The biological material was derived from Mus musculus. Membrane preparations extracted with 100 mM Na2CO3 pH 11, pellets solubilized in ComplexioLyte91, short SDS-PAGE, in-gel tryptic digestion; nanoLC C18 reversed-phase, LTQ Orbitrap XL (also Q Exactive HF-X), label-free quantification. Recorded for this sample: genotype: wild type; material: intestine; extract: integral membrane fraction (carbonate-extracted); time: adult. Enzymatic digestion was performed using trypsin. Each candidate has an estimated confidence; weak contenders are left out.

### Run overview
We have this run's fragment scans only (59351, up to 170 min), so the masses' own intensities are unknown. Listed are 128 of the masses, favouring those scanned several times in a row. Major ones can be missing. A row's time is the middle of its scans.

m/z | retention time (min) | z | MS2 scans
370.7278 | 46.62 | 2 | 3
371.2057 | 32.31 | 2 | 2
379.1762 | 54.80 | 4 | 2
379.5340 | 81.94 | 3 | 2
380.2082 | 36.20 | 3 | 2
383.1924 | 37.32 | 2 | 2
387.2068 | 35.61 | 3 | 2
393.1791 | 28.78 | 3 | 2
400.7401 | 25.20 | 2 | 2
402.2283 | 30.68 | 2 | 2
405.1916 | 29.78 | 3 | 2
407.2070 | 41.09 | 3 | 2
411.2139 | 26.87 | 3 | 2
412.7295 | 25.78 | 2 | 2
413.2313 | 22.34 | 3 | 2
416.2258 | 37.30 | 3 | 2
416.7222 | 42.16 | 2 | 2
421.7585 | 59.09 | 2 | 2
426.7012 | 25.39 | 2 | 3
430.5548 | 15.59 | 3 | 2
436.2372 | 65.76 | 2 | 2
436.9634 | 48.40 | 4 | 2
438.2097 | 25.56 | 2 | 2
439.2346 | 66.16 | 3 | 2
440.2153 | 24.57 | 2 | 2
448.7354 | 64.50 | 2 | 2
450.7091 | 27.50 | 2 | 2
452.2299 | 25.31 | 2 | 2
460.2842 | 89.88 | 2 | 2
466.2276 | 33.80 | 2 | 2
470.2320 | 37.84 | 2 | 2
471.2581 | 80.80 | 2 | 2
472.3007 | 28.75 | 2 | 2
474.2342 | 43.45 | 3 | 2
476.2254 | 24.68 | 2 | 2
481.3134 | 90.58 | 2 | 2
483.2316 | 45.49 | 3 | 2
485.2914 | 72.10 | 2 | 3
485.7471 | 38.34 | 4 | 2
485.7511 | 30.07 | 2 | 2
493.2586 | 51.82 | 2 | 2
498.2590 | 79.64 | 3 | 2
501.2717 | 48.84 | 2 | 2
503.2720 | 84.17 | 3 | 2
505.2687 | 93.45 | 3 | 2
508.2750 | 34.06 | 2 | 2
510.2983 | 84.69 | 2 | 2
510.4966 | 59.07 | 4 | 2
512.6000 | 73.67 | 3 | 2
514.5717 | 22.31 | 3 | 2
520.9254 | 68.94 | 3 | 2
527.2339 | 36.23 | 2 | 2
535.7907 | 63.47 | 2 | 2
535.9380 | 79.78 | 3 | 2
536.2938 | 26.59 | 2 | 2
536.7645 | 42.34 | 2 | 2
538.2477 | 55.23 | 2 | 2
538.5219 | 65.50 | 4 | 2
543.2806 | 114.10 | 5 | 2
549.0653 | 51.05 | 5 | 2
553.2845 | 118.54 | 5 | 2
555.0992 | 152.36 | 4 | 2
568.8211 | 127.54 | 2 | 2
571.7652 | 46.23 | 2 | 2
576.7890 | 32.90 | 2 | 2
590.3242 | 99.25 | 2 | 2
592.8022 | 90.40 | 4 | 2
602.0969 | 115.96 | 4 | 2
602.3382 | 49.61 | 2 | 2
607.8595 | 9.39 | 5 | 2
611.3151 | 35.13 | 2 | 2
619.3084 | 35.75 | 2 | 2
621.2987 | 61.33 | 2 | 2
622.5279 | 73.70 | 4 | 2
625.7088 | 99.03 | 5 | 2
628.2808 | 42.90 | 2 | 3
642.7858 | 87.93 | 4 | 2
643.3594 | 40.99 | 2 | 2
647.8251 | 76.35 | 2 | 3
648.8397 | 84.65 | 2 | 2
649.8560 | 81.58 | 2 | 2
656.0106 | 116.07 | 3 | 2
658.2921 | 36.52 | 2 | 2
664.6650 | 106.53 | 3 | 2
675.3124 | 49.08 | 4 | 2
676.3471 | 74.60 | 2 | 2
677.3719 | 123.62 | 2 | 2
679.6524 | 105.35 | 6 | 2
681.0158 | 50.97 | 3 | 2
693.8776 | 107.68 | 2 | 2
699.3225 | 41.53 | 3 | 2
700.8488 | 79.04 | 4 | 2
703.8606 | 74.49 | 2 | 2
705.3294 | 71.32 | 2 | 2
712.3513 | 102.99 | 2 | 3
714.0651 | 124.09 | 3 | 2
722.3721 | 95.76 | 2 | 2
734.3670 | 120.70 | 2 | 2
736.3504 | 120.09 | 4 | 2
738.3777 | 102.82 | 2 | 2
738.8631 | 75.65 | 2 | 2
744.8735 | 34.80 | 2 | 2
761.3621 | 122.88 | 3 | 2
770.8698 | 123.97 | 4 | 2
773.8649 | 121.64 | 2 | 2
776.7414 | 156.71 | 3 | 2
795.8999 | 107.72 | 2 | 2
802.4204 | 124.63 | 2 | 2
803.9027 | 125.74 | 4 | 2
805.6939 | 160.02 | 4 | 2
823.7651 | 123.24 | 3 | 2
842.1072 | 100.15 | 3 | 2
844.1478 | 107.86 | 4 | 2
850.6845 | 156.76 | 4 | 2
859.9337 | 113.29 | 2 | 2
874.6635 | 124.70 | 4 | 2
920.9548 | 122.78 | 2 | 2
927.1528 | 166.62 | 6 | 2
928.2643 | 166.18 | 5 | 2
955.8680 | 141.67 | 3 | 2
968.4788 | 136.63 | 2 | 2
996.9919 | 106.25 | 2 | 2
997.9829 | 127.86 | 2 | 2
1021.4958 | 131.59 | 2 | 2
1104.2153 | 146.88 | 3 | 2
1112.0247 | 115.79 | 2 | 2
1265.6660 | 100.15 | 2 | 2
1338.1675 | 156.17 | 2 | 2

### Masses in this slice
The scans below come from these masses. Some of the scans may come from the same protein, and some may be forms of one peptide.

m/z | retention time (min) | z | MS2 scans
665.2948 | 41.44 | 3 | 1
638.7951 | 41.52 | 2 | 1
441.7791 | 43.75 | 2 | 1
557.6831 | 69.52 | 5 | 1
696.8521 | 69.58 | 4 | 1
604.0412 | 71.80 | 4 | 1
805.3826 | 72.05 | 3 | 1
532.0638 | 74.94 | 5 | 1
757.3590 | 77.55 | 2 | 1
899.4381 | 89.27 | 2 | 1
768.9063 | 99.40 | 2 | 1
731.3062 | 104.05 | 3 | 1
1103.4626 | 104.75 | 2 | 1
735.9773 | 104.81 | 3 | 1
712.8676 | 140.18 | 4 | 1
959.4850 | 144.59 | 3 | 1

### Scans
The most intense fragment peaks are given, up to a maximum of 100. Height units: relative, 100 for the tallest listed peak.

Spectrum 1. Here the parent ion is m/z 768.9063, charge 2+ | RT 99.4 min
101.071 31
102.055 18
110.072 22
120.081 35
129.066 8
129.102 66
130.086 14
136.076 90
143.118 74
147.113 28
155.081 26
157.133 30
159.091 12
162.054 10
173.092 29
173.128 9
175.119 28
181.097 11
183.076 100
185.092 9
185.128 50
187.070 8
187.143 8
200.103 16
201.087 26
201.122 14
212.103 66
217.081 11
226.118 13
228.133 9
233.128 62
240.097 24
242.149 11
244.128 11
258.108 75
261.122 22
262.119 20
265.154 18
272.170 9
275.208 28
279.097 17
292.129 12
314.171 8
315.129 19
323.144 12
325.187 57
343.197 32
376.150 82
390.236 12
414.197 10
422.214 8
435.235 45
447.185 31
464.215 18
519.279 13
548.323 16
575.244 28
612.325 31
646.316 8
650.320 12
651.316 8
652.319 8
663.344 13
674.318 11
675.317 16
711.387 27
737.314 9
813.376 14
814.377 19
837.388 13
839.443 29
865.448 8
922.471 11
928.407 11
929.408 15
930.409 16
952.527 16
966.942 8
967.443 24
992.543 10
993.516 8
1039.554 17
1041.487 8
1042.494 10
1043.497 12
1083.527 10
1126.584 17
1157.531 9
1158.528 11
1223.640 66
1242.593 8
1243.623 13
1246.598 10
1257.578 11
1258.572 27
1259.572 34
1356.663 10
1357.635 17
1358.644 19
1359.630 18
Annotated peaks:
| m/z | ion |
|---|---|
| 175.119 | y1 +R |
| 435.235 | y3 +PY |
| 548.323 | y4 +L |
| 711.387 | y5 +Y |
| 839.443 | y6 +Q |
| 952.527 | y7 +L |
| 1039.554 | y8 +S |
| 1126.584 | y9 +S |
| 1223.640 | y10 +P |
| 612.325 | y10++ |
| 185.128 | b2 +LA |
| 314.171 | b3 +E |
| 157.133 | a2 |
| 101.071 | imm(Q) |
| 102.055 | imm(E) |
| 136.076 | imm(Y) |
Candidate sequences:
1. LAEPSSLQYLPYR, very high
From: 3-hydroxy-3-methylglutaryl-coenzyme A reductase (Hmgcr, Q01237)

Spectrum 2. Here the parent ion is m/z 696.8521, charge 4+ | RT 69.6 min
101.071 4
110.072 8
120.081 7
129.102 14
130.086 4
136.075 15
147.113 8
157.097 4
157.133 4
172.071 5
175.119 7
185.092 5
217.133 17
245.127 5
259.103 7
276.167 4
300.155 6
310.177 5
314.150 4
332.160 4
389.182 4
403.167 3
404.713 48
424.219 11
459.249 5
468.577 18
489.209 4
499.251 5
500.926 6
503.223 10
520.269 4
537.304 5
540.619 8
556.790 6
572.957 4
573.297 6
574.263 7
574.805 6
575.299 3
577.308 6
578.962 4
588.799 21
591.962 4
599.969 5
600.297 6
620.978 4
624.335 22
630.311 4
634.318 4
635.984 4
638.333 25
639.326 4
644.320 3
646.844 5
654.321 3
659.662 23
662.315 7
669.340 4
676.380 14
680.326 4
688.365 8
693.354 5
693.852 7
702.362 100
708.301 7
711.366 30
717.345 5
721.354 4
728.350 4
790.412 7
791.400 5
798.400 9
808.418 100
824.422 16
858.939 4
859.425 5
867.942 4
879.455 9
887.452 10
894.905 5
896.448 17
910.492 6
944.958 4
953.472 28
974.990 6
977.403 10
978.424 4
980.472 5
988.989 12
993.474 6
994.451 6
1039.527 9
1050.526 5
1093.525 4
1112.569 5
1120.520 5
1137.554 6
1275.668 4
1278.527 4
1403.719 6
Annotated peaks:
| m/z | ion |
|---|---|
| 147.113 | y1 +K |
| 310.177 | y2 +Y |
| 424.219 | y3 +N |
| 537.304 | y4 +L |
| 624.335 | y5 +S |
| 711.366 | y6 +S |
| 808.418 | y7 +P |
| 404.713 | y7++ |
| 879.455 | y8 +A |
| 1050.526 | y10 +GN |
| 1137.554 | y11 +S |
| 577.308 | b4 |
| 676.380 | b5 +V |
| 910.492 | b7 +PH |
| 1039.527 | b8 +E |
| 520.269 | b8++ |
| 588.799 | b9++ +H |
| 1275.668 | b10 +V |
| 638.333 | b10++ |
| 1403.719 | b11 +Q |
| 702.362 | b11++ |
| 468.577 | b11+++ |
| 500.926 | b12+++ +P |
| 824.422 | b13++ +F |
| 867.942 | b14++ +S |
| 578.962 | b14+++ |
| 896.448 | b15++ +G |
| 953.472 | b16++ +N |
| 635.984 | b16+++ |
| 988.989 | b17++ +A |
| 659.662 | b17+++ |
| 129.102 | y1-H2O |
| 130.086 | y1-NH3 |
| 693.354 | y6-H2O |
| 790.412 | y7-H2O |
| 791.400 | y7-NH3 |
| 1120.520 | y11-NH3 |
| 693.852 | b11-NH3++ |
| 858.939 | b14-H2O++ |
| 859.425 | b14-NH3++ |
| 887.452 | b15-H2O++ |
| 944.958 | b16-NH3++ |
| 980.472 | b17-NH3++ |
| 157.097 | PS-CO internal |
| 172.071 | GN internal |
| 185.092 | PS internal |
| 217.133 | PF-CO internal |
| 245.127 | PF internal |
| 259.103 | SGN internal |
| 314.150 | PFS-H2O internal |
| 332.160 | PFS internal |
| 389.182 | PFSG internal |
| 499.251 | PSSLN internal |
| 503.223 | PFSGN internal |
| 574.263 | PFSGNA internal |
| 662.315 | PSSLNY internal |
| 728.350 | PHEHVQ internal |
| 101.071 | imm(Q) |
| 110.072 | imm(H) |
| 120.081 | imm(F) |
| 136.075 | imm(Y) |
Candidate sequences:
1. KRYEVPHEHVQPFSGNAPSSLNYK, very high
From: Sucrase-isomaltase, intestinal (Mgam, A0A571BF69)

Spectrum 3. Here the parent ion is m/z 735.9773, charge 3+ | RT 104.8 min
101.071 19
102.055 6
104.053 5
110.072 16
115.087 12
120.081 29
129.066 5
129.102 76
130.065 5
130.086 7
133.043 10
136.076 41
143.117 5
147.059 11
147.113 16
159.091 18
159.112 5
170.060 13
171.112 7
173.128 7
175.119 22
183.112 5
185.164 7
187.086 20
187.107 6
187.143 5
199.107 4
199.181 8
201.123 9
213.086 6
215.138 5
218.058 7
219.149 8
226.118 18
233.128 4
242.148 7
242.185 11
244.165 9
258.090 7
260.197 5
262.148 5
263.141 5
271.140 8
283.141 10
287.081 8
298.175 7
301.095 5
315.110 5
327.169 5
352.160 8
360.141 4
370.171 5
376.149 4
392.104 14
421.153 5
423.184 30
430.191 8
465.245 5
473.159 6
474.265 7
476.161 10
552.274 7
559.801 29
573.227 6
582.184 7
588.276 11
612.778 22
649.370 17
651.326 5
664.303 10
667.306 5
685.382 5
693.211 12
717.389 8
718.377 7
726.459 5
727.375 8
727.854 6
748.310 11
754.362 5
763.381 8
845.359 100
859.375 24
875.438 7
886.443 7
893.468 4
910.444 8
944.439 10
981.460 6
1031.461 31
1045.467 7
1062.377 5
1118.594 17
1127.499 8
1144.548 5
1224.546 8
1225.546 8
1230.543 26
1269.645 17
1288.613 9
Annotated peaks:
| m/z | ion |
|---|---|
| 175.119 | y1 +R |
| 262.148 | y2 +S |
| 588.276 | y4 +YY |
| 748.310 | y5 +C(+57.02) |
| 845.359 | y6 +P |
| 423.184 | y6++ |
| 944.439 | y7 +V |
| 1031.461 | y8 +S |
| 1144.548 | y9 +I |
| 1288.613 | y11 +GS |
| 218.058 | b2 +GC(+57.02) |
| 392.104 | b3 +C(+71.04) |
| 693.211 | b5 +WD |
| 1062.377 | b9 |
| 283.141 | PQG internal |
| 370.171 | PQGS internal |
| 421.153 | PC(+57.02)Y internal |
| 476.161 | C(+71.04)WD internal |
| 101.071 | imm(Q) |
| 133.043 | imm(C(cam)) |
| 136.076 | imm(Y) |
| 159.091 | imm(W) |
Candidate sequences:
1. GC(+57.02)C(+71.04)WDPQGSISVPC(+57.02)YYSR, high
From: Sucrase-isomaltase, intestinal (Mgam, A0A571BF69)

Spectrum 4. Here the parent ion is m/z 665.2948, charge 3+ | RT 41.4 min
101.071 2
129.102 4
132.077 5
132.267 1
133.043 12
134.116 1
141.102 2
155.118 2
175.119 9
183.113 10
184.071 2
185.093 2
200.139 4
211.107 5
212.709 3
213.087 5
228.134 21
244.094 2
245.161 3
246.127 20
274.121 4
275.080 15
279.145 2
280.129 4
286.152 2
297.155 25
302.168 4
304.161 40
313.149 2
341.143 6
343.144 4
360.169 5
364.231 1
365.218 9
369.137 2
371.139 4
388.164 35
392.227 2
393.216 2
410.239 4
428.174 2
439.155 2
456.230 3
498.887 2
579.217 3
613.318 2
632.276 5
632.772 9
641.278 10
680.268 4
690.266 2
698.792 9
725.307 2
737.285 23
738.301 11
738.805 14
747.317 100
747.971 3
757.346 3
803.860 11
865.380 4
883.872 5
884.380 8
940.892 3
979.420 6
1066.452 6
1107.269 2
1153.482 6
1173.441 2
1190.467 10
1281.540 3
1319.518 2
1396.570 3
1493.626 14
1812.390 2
Annotated peaks:
| m/z | ion |
|---|---|
| 175.119 | y1 +R |
| 304.161 | y2 +E |
| 579.217 | y4 +C(+57.02)D |
| 680.268 | y5 +T |
| 737.285 | y6 +G |
| 865.380 | y7 +K |
| 979.420 | y8 +N |
| 1066.452 | y9 +S |
| 1153.482 | y10 +S |
| 1281.540 | y11 +Q |
| 641.278 | y11++ |
| 1396.570 | y12 +D |
| 698.792 | y12++ |
| 1493.626 | y13 +P |
| 747.317 | y13++ |
| 803.860 | y14++ +I |
| 883.872 | y15++ +C(+57.02) |
| 940.892 | y16++ +N |
| 228.134 | b2 +IN |
| 388.164 | b3 +C(+57.02) |
| 286.152 | y2-H2O |
| 632.276 | y11-H2O++ |
| 632.772 | y11-NH3++ |
| 690.266 | y12-NH3++ |
| 738.301 | y13-H2O++ |
| 738.805 | y13-NH3++ |
| 211.107 | b2-NH3 |
| 371.139 | b3-NH3 |
| 200.139 | a2 |
| 360.169 | a3 |
| 185.093 | PD-CO internal |
| 213.087 | PD internal |
| 244.094 | DQ internal |
| 246.127 | C(+57.02)I-CO internal |
| 274.121 | C(+57.02)I internal |
| 275.080 | NC(+57.02) internal |
| 341.143 | PDQ internal |
| 428.174 | PDQS internal |
| 101.071 | imm(Q) |
| 133.043 | imm(C(cam)) |
| 884.380 | y15++ isotope |
Candidate sequences:
1. INC(+57.02)IPDQSSNKGTC(+57.02)DER, very high
From: Sucrase-isomaltase, intestinal (Mgam, A0A571BF69)

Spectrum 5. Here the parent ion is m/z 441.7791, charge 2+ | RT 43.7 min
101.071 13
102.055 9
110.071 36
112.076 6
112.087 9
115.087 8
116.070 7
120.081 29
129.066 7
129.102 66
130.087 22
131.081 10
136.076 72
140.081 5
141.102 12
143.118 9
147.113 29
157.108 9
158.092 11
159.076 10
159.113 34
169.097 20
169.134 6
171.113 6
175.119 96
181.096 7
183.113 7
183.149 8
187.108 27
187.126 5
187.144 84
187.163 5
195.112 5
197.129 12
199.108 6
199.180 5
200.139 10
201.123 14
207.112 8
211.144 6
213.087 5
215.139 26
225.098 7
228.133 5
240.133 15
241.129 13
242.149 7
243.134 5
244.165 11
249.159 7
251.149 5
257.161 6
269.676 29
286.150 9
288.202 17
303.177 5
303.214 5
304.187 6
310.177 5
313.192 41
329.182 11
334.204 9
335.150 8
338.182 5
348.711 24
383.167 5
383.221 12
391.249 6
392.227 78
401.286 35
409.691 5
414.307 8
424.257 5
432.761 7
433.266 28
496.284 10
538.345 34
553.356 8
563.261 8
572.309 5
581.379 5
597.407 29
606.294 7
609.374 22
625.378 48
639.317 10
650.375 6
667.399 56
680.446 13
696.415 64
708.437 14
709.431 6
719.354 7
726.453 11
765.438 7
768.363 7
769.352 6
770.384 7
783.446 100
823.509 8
Annotated peaks:
| m/z | ion |
|---|---|
| 175.119 | y1 +R |
| 597.407 | y5 |
| 726.453 | y6 +E |
| 286.150 | b2 +RE |
| 496.284 | b4 +PL |
| 609.374 | b5 +L |
| 708.437 | b6 +V |
| 157.108 | y1-H2O |
| 158.092 | y1-NH3 |
| 257.161 | y2-NH3 |
| 709.431 | y6-NH3 |
| 240.133 | b4-NH3++ |
| 581.379 | a5 |
| 680.446 | a6 |
| 433.266 | p-NH3++ |
| 102.055 | imm(E) |
| 112.087 | imm(R-NH3) |
Candidate sequences:
1. REPLLVR, high
From: 3-hydroxy-3-methylglutaryl-coenzyme A reductase (Hmgcr, Q01237)

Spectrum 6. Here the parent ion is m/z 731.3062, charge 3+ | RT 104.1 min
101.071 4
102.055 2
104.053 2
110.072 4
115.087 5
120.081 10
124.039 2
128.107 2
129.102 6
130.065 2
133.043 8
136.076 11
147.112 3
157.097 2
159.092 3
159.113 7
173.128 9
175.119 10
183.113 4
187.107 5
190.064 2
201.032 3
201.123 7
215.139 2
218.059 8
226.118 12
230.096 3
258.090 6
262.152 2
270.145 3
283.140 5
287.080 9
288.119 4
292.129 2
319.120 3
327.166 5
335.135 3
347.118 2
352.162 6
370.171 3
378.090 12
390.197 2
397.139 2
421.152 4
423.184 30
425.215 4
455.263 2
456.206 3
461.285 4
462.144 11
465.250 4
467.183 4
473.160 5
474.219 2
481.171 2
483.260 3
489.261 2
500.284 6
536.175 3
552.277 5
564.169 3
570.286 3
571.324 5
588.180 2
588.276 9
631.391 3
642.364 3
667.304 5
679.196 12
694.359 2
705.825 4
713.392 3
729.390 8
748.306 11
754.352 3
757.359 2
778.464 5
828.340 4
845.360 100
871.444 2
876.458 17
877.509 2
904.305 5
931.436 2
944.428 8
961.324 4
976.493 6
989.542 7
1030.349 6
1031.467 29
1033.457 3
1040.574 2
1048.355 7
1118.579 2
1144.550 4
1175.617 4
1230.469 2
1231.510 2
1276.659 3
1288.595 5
Relative to scan 3, this peptide measures about 14.01 Da lighter. Recurring here: that scan's y4, y5, y6, y6++, y7, y8, y9 and y11. Shifted by that mass: scan 3's b3 to 378.090, b5 to 679.196, b9 to 1048.355.
Annotated peaks:
| m/z | ion |
|---|---|
| 175.119 | y1 +R |
| 262.152 | y2 +S |
| 425.215 | y3 +Y |
| 588.276 | y4 +Y |
| 748.306 | y5 +C(+57.02) |
| 845.360 | y6 +P |
| 423.184 | y6++ |
| 944.428 | y7 +V |
| 1031.467 | y8 +S |
| 1144.550 | y9 +I |
| 1288.595 | y11 +GS |
| 757.359 | y13++ +PQ |
| 218.059 | b2 +GC(+57.02) |
| 378.090 | b3 +C(+57.02) |
| 564.169 | b4 +W |
| 679.196 | b5 +D |
| 904.305 | b7 +PQ |
| 961.324 | b8 +G |
| 1048.355 | b9 +S |
| 828.340 | y6-NH3 |
| 1030.349 | b9-H2O |
| 1230.469 | b11-H2O |
| 190.064 | a2 |
| 536.175 | a4 |
| 159.113 | SV-CO internal |
| 173.128 | SI-CO internal |
| 183.113 | SI-H2O internal |
| 187.107 | SV internal |
| 201.123 | SI internal |
| 226.118 | PQ internal |
| 230.096 | PC(+57.02)-CO internal |
| 258.090 | PC(+57.02) internal |
| 283.140 | PQG internal |
| 319.120 | C(+57.02)W-CO internal |
| 347.118 | C(+57.02)W internal |
| 370.171 | PQGS internal |
| 421.152 | PC(+57.02)Y internal |
| 462.144 | C(+57.02)WD internal |
| 483.260 | PQGSI internal |
| 570.286 | PQGSIS internal |
| 101.071 | imm(Q) |
| 133.043 | imm(C(cam)) |
| 136.076 | imm(Y) |
| 159.092 | imm(W) |
Candidate sequences:
1. GC(+57.02)C(+57.02)WDPQGSISVPC(+57.02)YYSR, very high
From: Sucrase-isomaltase, intestinal (Mgam, A0A571BF69)

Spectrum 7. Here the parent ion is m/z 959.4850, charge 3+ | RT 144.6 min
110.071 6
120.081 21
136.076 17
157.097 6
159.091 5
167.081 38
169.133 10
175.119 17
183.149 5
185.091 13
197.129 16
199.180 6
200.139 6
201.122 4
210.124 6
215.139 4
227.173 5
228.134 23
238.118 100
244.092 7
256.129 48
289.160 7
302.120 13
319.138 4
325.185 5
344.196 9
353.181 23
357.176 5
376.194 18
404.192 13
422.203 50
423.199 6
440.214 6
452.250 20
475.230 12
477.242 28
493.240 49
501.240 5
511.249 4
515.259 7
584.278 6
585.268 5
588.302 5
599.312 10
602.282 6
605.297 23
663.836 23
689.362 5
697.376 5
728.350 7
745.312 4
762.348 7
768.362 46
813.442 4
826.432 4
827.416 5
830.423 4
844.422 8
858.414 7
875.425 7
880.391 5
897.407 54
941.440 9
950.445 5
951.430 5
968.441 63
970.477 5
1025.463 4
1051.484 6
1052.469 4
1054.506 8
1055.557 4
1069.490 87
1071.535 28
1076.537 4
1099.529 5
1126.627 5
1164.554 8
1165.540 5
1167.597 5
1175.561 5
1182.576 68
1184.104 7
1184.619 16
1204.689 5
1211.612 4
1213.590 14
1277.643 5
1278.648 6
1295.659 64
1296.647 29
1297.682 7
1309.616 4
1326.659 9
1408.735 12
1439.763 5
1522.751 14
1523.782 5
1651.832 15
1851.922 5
Annotated peaks:
| m/z | ion |
|---|---|
| 175.119 | y1 +R |
| 289.160 | y2 +N |
| 376.194 | y3 +S |
| 477.242 | y4 +T |
| 605.297 | y5 +Q |
| 768.362 | y6 +Y |
| 897.407 | y7 +E |
| 968.441 | y8 +A |
| 1069.490 | y9 +T |
| 1182.576 | y10 +L |
| 1295.659 | y11 +L |
| 1408.735 | y12 +I |
| 1651.832 | y14 +EN |
| 1851.922 | y16 +SI |
| 256.129 | b2 +(+27.99)-NL |
| 353.181 | b3 +P |
| 440.214 | b4 +S |
| 511.249 | b5 +A |
| 1051.484 | y9-H2O |
| 1052.469 | y9-NH3 |
| 1164.554 | y10-H2O |
| 1165.540 | y10-NH3 |
| 1277.643 | y11-H2O |
| 1076.537 | y19-H2O++ |
| 238.118 | b2-H2O |
| 422.203 | b4-H2O |
| 493.240 | b5-H2O |
| 689.362 | b7-H2O |
| 228.134 | a2 |
| 325.185 | a3 |
| 157.097 | PS-CO internal |
| 167.081 | PS-H2O internal |
| 169.133 | PV-CO internal |
| 185.091 | PS internal |
| 197.129 | PV internal |
| 199.180 | IL-CO internal |
| 201.122 | SI internal |
| 215.139 | LT internal |
| 227.173 | IL internal |
| 244.092 | EN internal |
| 319.138 | FGN internal |
| 344.196 | PVF internal |
| 357.176 | IEN internal |
| 452.250 | PSAPV internal |
| 515.259 | PVFGN internal |
| 120.081 | imm(F) |
| 136.076 | imm(Y) |
| 1278.648 | y11-H2O isotope |
Candidate sequences:
1. (+27.99)-NLPSAPVFGNSIENILLTAEYQTSNR, high
From: Sucrase-isomaltase, intestinal (Mgam, A0A571BF69)

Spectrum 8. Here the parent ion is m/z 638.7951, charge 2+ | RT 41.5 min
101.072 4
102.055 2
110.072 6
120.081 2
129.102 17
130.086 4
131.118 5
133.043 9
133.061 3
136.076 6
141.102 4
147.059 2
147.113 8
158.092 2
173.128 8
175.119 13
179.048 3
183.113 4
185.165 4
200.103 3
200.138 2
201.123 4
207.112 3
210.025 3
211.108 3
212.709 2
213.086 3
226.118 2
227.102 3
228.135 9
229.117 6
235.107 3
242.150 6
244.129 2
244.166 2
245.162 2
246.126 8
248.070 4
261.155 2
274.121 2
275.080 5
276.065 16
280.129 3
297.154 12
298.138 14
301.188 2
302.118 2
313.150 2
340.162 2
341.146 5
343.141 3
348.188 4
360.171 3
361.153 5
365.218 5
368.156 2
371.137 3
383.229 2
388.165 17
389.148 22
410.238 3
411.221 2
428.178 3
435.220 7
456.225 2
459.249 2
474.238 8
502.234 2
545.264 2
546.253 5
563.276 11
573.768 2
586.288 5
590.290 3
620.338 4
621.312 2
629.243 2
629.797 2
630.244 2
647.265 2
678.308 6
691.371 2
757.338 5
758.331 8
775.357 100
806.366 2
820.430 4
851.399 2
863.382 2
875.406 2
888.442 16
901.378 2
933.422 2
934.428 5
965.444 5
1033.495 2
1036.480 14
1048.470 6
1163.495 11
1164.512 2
Annotated peaks:
| m/z | ion |
|---|---|
| 147.113 | y1 +K |
| 261.155 | y2 +N |
| 348.188 | y3 +S |
| 435.220 | y4 +S |
| 563.276 | y5 +Q |
| 678.308 | y6 +D |
| 775.357 | y7 +P |
| 888.442 | y8 +I |
| 1048.470 | y9 +C(+57.02) |
| 1163.495 | y10 +N(+0.98) |
| 229.117 | b2 +IN(+0.98) |
| 389.148 | b3 +C(+57.02) |
| 502.234 | b4 +I |
| 129.102 | y1-H2O |
| 130.086 | y1-NH3 |
| 244.129 | y2-NH3 |
| 545.264 | y5-H2O |
| 546.253 | y5-NH3 |
| 757.338 | y7-H2O |
| 758.331 | y7-NH3 |
| 211.108 | b2-H2O |
| 371.137 | b3-H2O |
| 201.123 | a2 |
| 361.153 | a3 |
| 474.238 | a4 |
| 629.797 | p-H2O++ |
| 213.086 | PD internal |
| 246.126 | C(+57.02)I-CO internal |
| 248.070 | N(+0.98)C(+57.02)-CO internal |
| 274.121 | C(+57.02)I internal |
| 276.065 | N(+0.98)C(+57.02) internal |
| 341.146 | PDQ internal |
| 428.178 | PDQS internal |
| 101.072 | imm(Q) |
| 133.043 | imm(C(cam)) |
Candidate sequences:
1. IN(+0.98)C(+57.02)IPDQSSNK, very high
From: Sucrase-isomaltase, intestinal (Mgam, A0A571BF69)

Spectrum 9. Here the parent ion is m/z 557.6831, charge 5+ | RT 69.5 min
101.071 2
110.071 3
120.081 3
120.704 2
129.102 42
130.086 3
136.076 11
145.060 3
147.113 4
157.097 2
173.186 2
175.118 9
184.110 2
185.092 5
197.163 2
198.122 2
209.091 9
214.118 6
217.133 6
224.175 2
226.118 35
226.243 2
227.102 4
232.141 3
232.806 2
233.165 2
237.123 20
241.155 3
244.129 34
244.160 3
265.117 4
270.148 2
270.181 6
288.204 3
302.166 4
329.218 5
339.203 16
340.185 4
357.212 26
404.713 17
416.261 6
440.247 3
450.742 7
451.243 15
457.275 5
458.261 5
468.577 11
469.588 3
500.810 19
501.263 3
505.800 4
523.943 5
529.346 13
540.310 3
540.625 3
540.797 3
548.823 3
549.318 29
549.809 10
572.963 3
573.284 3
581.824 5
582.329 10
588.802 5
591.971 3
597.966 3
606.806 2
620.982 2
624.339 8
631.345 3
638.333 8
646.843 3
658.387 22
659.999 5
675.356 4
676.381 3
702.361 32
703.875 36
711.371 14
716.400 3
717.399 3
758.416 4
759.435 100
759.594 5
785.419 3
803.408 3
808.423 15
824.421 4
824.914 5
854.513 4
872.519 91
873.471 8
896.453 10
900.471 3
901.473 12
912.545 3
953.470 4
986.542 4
Same neutral mass as scan 2, at another charge and at about the same time. Recurring here: scan 2's b13++, b15++, b16++, y1, y5, y6, y7 and y7++.
Annotated peaks:
| m/z | ion |
|---|---|
| 147.113 | y1 +K |
| 624.339 | y5 |
| 711.371 | y6 +S |
| 808.423 | y7 +P |
| 404.713 | y7++ |
| 676.381 | b5 |
| 588.802 | b9++ |
| 638.333 | b10++ +V |
| 702.361 | b11++ +Q |
| 468.577 | b11+++ |
| 824.421 | b13++ +PF |
| 896.453 | b15++ +SG |
| 597.966 | b15+++ |
| 953.470 | b16++ +N |
| 129.102 | y1-H2O |
| 130.086 | y1-NH3 |
| 101.071 | imm(Q) |
| 110.071 | imm(H) |
| 120.081 | imm(F) |
| 136.076 | imm(Y) |
Candidate sequences:
1. KRYEVPHEHVQPFSGNAPSSLNYK, high
From: Sucrase-isomaltase, intestinal (Mgam, A0A571BF69)

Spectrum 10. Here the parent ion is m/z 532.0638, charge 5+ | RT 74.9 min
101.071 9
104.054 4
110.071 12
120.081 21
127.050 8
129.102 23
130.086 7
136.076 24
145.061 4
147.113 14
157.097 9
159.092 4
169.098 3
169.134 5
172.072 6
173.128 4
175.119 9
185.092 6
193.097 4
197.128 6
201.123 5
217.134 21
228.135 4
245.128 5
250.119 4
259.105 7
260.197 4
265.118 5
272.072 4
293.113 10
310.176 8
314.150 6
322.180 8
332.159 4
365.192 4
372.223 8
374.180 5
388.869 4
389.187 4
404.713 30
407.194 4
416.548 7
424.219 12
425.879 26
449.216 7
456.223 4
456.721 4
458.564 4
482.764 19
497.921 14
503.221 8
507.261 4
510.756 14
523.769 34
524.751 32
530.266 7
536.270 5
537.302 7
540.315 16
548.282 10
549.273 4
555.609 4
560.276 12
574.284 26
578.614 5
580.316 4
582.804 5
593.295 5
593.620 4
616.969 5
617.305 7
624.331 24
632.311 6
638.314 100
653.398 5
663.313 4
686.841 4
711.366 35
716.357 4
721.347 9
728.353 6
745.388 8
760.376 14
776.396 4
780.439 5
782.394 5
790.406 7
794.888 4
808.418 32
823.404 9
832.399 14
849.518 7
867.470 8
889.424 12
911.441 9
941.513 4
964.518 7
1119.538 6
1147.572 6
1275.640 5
Against scan 9, this peptide measures about 128.10 Da lighter. Shared peaks include that scan's y1, y5, y6, y7 and y7++. Shifted by that mass, divided by the ion's charge: that scan's b5 to 548.282 (b4 here), b9++ to 524.751 (b8++ here), b10++ to 574.284 (b9++ here), b11++ to 638.314 (b10++ here), b11+++ to 425.879 (b10+++ here).
Annotated peaks:
| m/z | ion |
|---|---|
| 147.113 | y1 +K |
| 310.176 | y2 +Y |
| 424.219 | y3 +N |
| 537.302 | y4 +L |
| 624.331 | y5 +S |
| 711.366 | y6 +S |
| 808.418 | y7 +P |
| 404.713 | y7++ |
| 449.216 | b3 +RYE |
| 548.282 | b4 +V |
| 782.394 | b6 +PH |
| 911.441 | b7 +E |
| 456.223 | b7++ |
| 524.751 | b8++ +H |
| 1147.572 | b9 +V |
| 574.284 | b9++ |
| 638.314 | b10++ +Q |
| 425.879 | b10+++ |
| 686.841 | b11++ +P |
| 760.376 | b12++ +F |
| 536.270 | b13+++ +S |
| 832.399 | b14++ +G |
| 889.424 | b15++ +N |
| 616.969 | b16+++ +A |
| 129.102 | y1-H2O |
| 130.086 | y1-NH3 |
| 407.194 | y3-NH3 |
| 790.406 | y7-H2O |
| 1119.538 | y11-H2O |
| 560.276 | y11-H2O++ |
| 530.266 | b4-H2O |
| 794.888 | b13-H2O++ |
| 823.404 | b14-H2O++ |
| 127.050 | SG-H2O internal |
| 145.061 | SG internal |
| 157.097 | PS-CO internal |
| 169.098 | AP internal |
| 169.134 | VP-CO internal |
| 172.072 | GN internal |
| 173.128 | SL-CO internal |
| 185.092 | PS internal |
| 197.128 | VP internal |
| 201.123 | SL internal |
| 217.134 | PF-CO internal |
| 228.135 | VQ internal |
| 245.128 | PF internal |
| 259.105 | SGN internal |
| 265.118 | YE-CO internal |
| 293.113 | YE internal |
| 314.150 | PFS-H2O internal |
| 332.159 | PFS internal |
| 365.192 | HVQ internal |
| 503.221 | PFSGN internal |
| 101.071 | imm(Q) |
| 110.071 | imm(H) |
| 120.081 | imm(F) |
| 136.076 | imm(Y) |
| 456.721 | b7++ isotope |
| 617.305 | b16+++ isotope |
Candidate sequences:
1. RYEVPHEHVQPFSGNAPSSLNYK, very high
From: Sucrase-isomaltase, intestinal (Mgam, A0A571BF69)

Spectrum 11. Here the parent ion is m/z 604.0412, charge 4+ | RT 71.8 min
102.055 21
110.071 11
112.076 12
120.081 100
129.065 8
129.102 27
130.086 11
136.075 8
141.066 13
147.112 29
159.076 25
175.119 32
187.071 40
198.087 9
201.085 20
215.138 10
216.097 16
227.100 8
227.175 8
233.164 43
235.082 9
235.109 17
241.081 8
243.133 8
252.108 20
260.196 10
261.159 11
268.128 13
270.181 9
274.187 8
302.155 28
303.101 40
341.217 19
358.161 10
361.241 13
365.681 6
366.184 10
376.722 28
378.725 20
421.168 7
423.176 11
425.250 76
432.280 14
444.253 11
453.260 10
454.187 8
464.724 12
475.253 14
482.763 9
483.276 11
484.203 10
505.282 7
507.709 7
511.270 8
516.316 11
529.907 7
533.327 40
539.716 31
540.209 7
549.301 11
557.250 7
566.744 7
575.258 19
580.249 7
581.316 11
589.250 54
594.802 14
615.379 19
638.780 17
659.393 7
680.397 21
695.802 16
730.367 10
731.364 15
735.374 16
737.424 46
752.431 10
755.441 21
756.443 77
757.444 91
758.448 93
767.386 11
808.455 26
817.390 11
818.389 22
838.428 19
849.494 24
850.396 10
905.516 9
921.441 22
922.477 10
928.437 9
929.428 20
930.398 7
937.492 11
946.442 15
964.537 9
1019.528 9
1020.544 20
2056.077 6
Annotated peaks:
| m/z | ion |
|---|---|
| 147.112 | y1 +K |
| 260.196 | y2 +L |
| 361.241 | y3 +T |
| 432.280 | y4 +A |
| 533.327 | y5 +T |
| 680.397 | y6 +F |
| 737.424 | y7 +G |
| 808.455 | y8 +A |
| 252.108 | b2 +NH |
| 539.716 | b9++ |
| 589.250 | b10++ +V |
| 638.780 | b11++ +V |
| 695.802 | b12++ +N |
| 129.102 | y1-H2O |
| 130.086 | y1-NH3 |
| 235.082 | b2-NH3 |
| 454.187 | b4-H2O |
| 580.249 | b10-H2O++ |
| 102.055 | imm(E) |
| 110.071 | imm(H) |
| 120.081 | imm(F) |
| 136.075 | imm(Y) |
Candidate sequences:
1. NHGYKM(+15.99)ESDVVNTNAGFTATLK, very high
From: Sucrase-isomaltase, intestinal (Mgam, A0A571BF69)

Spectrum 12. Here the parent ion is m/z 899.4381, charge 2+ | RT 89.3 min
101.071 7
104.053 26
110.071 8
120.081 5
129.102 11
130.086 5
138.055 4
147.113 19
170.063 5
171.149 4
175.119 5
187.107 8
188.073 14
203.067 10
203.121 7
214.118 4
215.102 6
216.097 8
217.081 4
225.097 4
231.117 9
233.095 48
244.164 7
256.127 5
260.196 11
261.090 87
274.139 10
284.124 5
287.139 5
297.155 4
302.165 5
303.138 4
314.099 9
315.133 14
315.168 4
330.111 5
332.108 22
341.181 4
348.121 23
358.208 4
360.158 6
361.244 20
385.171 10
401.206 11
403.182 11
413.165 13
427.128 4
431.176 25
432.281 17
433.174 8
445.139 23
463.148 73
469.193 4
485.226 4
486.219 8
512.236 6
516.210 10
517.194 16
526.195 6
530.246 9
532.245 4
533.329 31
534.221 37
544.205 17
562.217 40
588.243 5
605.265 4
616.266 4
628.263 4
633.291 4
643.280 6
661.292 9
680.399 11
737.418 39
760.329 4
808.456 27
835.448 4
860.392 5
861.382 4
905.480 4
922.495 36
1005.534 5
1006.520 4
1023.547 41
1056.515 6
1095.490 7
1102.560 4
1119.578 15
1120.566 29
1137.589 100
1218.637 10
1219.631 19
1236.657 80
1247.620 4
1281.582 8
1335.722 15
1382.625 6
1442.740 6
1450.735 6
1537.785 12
Against scan 11, this peptide measures about 615.27 Da lighter. The peaks in common include scan 11's y1, y2, y3, y4, y5, y6, y7 and y8.
Annotated peaks:
| m/z | ion |
|---|---|
| 147.113 | y1 +K |
| 260.196 | y2 +L |
| 361.244 | y3 +T |
| 432.281 | y4 +A |
| 533.329 | y5 +T |
| 680.399 | y6 +F |
| 737.418 | y7 +G |
| 808.456 | y8 +A |
| 922.495 | y9 +N |
| 1023.547 | y10 +T |
| 1137.589 | y11 +N |
| 1236.657 | y12 +V |
| 1335.722 | y13 +V |
| 1537.785 | y15 +SD |
| 261.090 | b2 +ME |
| 348.121 | b3 +S |
| 463.148 | b4 +D |
| 562.217 | b5 +V |
| 129.102 | y1-H2O |
| 130.086 | y1-NH3 |
| 905.480 | y9-NH3 |
| 1005.534 | y10-H2O |
| 1006.520 | y10-NH3 |
| 1119.578 | y11-H2O |
| 1120.566 | y11-NH3 |
| 1218.637 | y12-H2O |
| 1219.631 | y12-NH3 |
| 330.111 | b3-H2O |
| 445.139 | b4-H2O |
| 544.205 | b5-H2O |
| 643.280 | b6-H2O |
| 233.095 | a2 |
| 534.221 | a5 |
| 187.107 | DV-CO internal |
| 203.067 | SD internal |
| 214.118 | VN internal |
| 215.102 | DV internal |
| 216.097 | NT internal |
| 217.081 | ES internal |
| 256.127 | TAT-H2O internal |
| 274.139 | TAT internal |
| 297.155 | VNT-H2O internal |
| 314.099 | ESD-H2O internal |
| 315.168 | VNT internal |
| 332.108 | ESD internal |
| 431.176 | ESDV internal |
| 104.053 | imm(M) |
| 120.081 | imm(F) |
Candidate sequences:
1. MESDVVNTNAGFTATLK, very high
From: Sucrase-isomaltase, intestinal (Mgam, A0A571BF69)

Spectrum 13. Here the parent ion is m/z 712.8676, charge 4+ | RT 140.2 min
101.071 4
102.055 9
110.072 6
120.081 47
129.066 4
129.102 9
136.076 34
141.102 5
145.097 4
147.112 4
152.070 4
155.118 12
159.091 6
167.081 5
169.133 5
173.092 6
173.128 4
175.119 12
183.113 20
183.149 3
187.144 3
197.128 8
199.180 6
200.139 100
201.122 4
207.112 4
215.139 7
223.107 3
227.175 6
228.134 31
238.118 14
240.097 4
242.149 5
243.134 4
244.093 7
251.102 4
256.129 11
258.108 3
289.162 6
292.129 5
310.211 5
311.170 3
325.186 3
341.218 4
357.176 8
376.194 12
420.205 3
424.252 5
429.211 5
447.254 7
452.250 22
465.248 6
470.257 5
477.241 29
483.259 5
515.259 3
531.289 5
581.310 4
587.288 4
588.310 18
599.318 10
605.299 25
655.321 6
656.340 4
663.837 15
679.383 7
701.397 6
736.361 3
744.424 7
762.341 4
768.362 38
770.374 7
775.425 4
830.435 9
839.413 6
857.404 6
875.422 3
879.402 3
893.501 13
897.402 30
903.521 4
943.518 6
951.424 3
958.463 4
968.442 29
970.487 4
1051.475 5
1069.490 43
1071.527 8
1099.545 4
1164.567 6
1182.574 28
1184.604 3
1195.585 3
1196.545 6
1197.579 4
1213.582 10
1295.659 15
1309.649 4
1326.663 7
Relative to scan 7, the neutral mass is about 27.99 Da lighter. Shared peaks include scan 7's y4, y5, y6, y7, y8, y9, y10 and y11. Shifted by that mass: that scan's b2 to 228.134, b3 to 325.186, b5 to 483.259.
Annotated peaks:
| m/z | ion |
|---|---|
| 175.119 | y1 +R |
| 289.162 | y2 +N |
| 376.194 | y3 +S |
| 477.241 | y4 +T |
| 605.299 | y5 +Q |
| 768.362 | y6 +Y |
| 897.402 | y7 +E |
| 968.442 | y8 +A |
| 1069.490 | y9 +T |
| 1182.574 | y10 +L |
| 1295.659 | y11 +L |
| 228.134 | b2 +NL |
| 325.186 | b3 +P |
| 483.259 | b5 +SA |
| 679.383 | b7 +PV |
| 1326.663 | b13 |
| 587.288 | y5-H2O |
| 879.402 | y7-H2O |
| 951.424 | y8-NH3 |
| 1051.475 | y9-H2O |
| 1164.567 | y10-H2O |
| 465.248 | b5-H2O |
| 1309.649 | b13-NH3 |
| 200.139 | a2 |
| 145.097 | TA-CO internal |
| 169.133 | PV-CO internal |
| 173.092 | TA internal |
| 173.128 | SI-CO internal |
| 183.113 | SI-H2O internal |
| 187.144 | LT-CO internal |
| 197.128 | PV internal |
| 199.180 | IL-CO internal |
| 201.122 | SI internal |
| 215.139 | LT internal |
| 227.175 | IL internal |
| 238.118 | PSA-H2O internal |
| 243.134 | IE internal |
| 244.093 | EN internal |
| 256.129 | PSA internal |
| 292.129 | YQ internal |
| 341.218 | NIL internal |
| 357.176 | IEN internal |
| 452.250 | PSAPV internal |
| 515.259 | PVFGN internal |
| 599.318 | PSAPVF internal |
| 101.071 | imm(Q) |
| 102.055 | imm(E) |
| 120.081 | imm(F) |
| 136.076 | imm(Y) |
Candidate sequences:
1. NLPSAPVFGNSIENILLTAEYQTSNR, very high
From: Sucrase-isomaltase, intestinal (Mgam, A0A571BF69)

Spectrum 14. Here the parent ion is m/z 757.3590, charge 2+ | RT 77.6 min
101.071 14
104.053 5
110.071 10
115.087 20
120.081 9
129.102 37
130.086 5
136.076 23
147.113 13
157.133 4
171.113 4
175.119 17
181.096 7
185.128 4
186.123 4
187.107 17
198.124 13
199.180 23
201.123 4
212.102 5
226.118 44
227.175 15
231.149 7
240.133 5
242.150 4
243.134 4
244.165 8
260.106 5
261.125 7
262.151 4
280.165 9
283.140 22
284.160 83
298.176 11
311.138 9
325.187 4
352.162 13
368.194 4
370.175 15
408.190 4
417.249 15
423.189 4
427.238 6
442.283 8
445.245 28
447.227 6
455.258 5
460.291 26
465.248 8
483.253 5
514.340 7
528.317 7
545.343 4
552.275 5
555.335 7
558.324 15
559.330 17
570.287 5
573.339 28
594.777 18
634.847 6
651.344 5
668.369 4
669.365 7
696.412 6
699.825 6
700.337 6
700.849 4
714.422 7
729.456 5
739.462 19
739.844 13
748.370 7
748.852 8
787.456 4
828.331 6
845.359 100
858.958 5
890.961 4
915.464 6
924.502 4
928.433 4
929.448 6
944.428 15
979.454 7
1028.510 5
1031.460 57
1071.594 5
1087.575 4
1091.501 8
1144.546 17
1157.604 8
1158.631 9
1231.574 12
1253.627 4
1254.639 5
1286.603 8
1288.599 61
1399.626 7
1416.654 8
Relative to scan 6, the neutral mass is about 678.19 Da lighter. The peaks in common include that scan's y1, y2, y6, y7, y8, y9 and y11. Moved by the same mass: scan 6's b7 to 226.118 (b2 here).
Annotated peaks:
| m/z | ion |
|---|---|
| 175.119 | y1 +R |
| 262.151 | y2 +S |
| 845.359 | y6 |
| 944.428 | y7 +V |
| 1031.460 | y8 +S |
| 1144.546 | y9 +I |
| 1231.574 | y10 +S |
| 1288.599 | y11 +G |
| 1416.654 | y12 +Q |
| 226.118 | b2 +PQ |
| 283.140 | b3 +G |
| 370.175 | b4 +S |
| 483.253 | b5 +I |
| 570.287 | b6 +S |
| 408.190 | y3-NH3 |
| 828.331 | y6-NH3 |
| 1399.626 | y12-NH3 |
| 699.825 | y12-H2O++ |
| 352.162 | b4-H2O |
| 465.248 | b5-H2O |
| 552.275 | b6-H2O |
| 651.344 | b7-H2O |
| 198.124 | a2 |
| 455.258 | a5 |
| 748.852 | p-NH3++ |
| 187.107 | SV internal |
| 201.123 | SI internal |
| 284.160 | SVP internal |
| 101.071 | imm(Q) |
| 136.076 | imm(Y) |
Candidate sequences:
1. PQGSISVPC(+57.02)YYSR, very high
From: Sucrase-isomaltase, intestinal (Mgam, A0A571BF69)

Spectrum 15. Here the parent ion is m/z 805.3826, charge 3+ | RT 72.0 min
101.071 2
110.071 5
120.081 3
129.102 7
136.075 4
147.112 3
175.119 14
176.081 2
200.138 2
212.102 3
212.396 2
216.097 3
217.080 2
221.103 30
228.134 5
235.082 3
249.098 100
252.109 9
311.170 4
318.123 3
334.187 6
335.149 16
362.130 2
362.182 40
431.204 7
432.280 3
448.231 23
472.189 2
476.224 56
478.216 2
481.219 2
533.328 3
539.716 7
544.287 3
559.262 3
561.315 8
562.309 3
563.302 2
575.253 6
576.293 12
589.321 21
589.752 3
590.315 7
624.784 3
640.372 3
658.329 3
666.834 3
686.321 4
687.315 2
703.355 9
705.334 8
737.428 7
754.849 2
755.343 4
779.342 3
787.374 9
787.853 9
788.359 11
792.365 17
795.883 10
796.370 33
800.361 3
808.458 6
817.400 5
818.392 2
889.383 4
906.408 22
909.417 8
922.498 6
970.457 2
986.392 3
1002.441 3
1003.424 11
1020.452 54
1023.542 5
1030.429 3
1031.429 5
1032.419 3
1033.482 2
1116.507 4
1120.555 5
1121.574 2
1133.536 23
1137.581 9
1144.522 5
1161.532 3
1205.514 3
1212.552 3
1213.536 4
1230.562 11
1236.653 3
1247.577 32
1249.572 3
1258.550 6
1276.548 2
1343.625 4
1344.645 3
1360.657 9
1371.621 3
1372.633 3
Annotated peaks:
| m/z | ion |
|---|---|
| 147.112 | y1 +K |
| 432.280 | y4 +ATL |
| 533.328 | y5 +T |
| 737.428 | y7 +GF |
| 808.458 | y8 +A |
| 922.498 | y9 +N |
| 1023.542 | y10 +T |
| 1137.581 | y11 +N |
| 1236.653 | y12 +V |
| 252.109 | b2 +NH |
| 472.189 | b4 +GY |
| 539.716 | b9++ |
| 1276.548 | b11 +VV |
| 129.102 | y1-H2O |
| 1120.555 | y11-NH3 |
| 235.082 | b2-NH3 |
| 1258.550 | b11-H2O |
| 110.071 | imm(H) |
| 120.081 | imm(F) |
| 136.075 | imm(Y) |
Candidate sequences:
1. NHGYKM(+15.99)ESDVVNTNAGFTATLK as its M+1 isotope, moderate
2. NHGYKM(+15.99)ESDVVN(+0.98)TNAGFTATLK, very low
From: Sucrase-isomaltase, intestinal (Mgam, A0A571BF69)

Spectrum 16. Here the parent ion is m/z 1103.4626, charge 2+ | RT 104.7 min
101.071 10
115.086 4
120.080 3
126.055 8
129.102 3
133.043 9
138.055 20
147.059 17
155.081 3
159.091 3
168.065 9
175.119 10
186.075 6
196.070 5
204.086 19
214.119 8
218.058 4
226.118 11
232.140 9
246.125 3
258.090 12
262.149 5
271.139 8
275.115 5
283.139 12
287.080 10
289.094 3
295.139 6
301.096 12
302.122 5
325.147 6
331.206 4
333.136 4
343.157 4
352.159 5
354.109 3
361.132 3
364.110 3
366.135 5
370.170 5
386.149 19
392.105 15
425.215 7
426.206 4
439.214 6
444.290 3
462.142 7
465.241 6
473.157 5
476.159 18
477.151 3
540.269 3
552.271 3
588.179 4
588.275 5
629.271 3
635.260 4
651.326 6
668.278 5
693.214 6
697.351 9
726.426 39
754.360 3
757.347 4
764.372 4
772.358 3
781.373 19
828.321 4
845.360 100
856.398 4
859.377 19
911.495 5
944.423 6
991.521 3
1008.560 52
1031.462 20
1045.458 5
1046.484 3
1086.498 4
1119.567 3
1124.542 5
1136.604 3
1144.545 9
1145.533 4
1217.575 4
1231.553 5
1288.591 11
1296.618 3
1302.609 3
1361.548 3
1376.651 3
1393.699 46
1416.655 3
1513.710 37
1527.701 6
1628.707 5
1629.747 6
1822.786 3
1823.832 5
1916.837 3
Same neutral mass as scan 3, at another charge and at about the same time. The peaks in common include that scan's y1, y2, y4, y6, y7, y8, y9 and y11.
Annotated peaks:
| m/z | ion |
|---|---|
| 175.119 | y1 +R |
| 262.149 | y2 +S |
| 425.215 | y3 +Y |
| 588.275 | y4 +Y |
| 845.360 | y6 +PC(+57.02) |
| 944.423 | y7 +V |
| 1031.462 | y8 +S |
| 1144.545 | y9 +I |
| 1288.591 | y11 +GS |
| 1416.655 | y12 +Q |
| 1513.710 | y13 +P |
| 757.347 | y13++ |
| 1628.707 | y14 +D |
| 218.058 | b2 +GC(+57.02) |
| 392.105 | b3 +C(+71.04) |
| 693.214 | b5 +WD |
| 1361.548 | b12 |
| 828.321 | y6-NH3 |
| 364.110 | a3 |
| 283.139 | PQG internal |
| 370.170 | PQGS internal |
| 476.159 | C(+71.04)WD internal |
| 101.071 | imm(Q) |
| 133.043 | imm(C(cam)) |
| 159.091 | imm(W) |
Candidate sequences:
1. GC(+57.02)C(+71.04)WDPQGSISVPC(+57.02)YYSR, moderate
From: Sucrase-isomaltase, intestinal (Mgam, A0A571BF69), if the peptide is right

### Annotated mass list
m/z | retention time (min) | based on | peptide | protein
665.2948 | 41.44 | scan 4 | INC(+57.02)IPDQSSNKGTC(+57.02)DER | Mgam
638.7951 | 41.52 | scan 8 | IN(+0.98)C(+57.02)IPDQSSNK | Mgam
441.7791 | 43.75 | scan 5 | REPLLVR | Hmgcr
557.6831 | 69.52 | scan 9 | KRYEVPHEHVQPFSGNAPSSLNYK | Mgam
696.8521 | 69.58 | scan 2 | KRYEVPHEHVQPFSGNAPSSLNYK | Mgam
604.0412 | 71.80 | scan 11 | NHGYKM(+15.99)ESDVVNTNAGFTATLK | Mgam
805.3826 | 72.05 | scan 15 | NHGYKM(+15.99)ESDVVNTNAGFTATLK as its M+1 isotope (uncertain) | Mgam
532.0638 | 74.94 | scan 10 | RYEVPHEHVQPFSGNAPSSLNYK | Mgam
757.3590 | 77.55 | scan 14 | PQGSISVPC(+57.02)YYSR | Mgam
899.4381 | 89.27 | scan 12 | MESDVVNTNAGFTATLK | Mgam
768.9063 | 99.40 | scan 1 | LAEPSSLQYLPYR | Hmgcr
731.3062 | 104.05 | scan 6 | GC(+57.02)C(+57.02)WDPQGSISVPC(+57.02)YYSR | Mgam
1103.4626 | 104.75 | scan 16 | GC(+57.02)C(+71.04)WDPQGSISVPC(+57.02)YYSR (uncertain) | Mgam, if the peptide is right
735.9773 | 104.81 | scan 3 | GC(+57.02)C(+71.04)WDPQGSISVPC(+57.02)YYSR | Mgam
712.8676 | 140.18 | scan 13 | NLPSAPVFGNSIENILLTAEYQTSNR | Mgam
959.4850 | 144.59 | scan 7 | (+27.99)-NLPSAPVFGNSIENILLTAEYQTSNR | Mgam

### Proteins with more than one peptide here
- Scans 1 and 5: 2 peptides of 3-hydroxy-3-methylglutaryl-coenzyme A reductase (Hmgcr, Q01237). These scans cover residues 371-377 and 502-514 of its 887 residues.
- Scans 2, 3, 4, 6, 7, 8, 9, 10, 11, 12, 13, 14 and 15: 9 peptides of Sucrase-isomaltase, intestinal (Mgam, A0A571BF69). These scans cover residues 74-156 and 167-190 of its 3616 residues. Scan 16 may belong here too.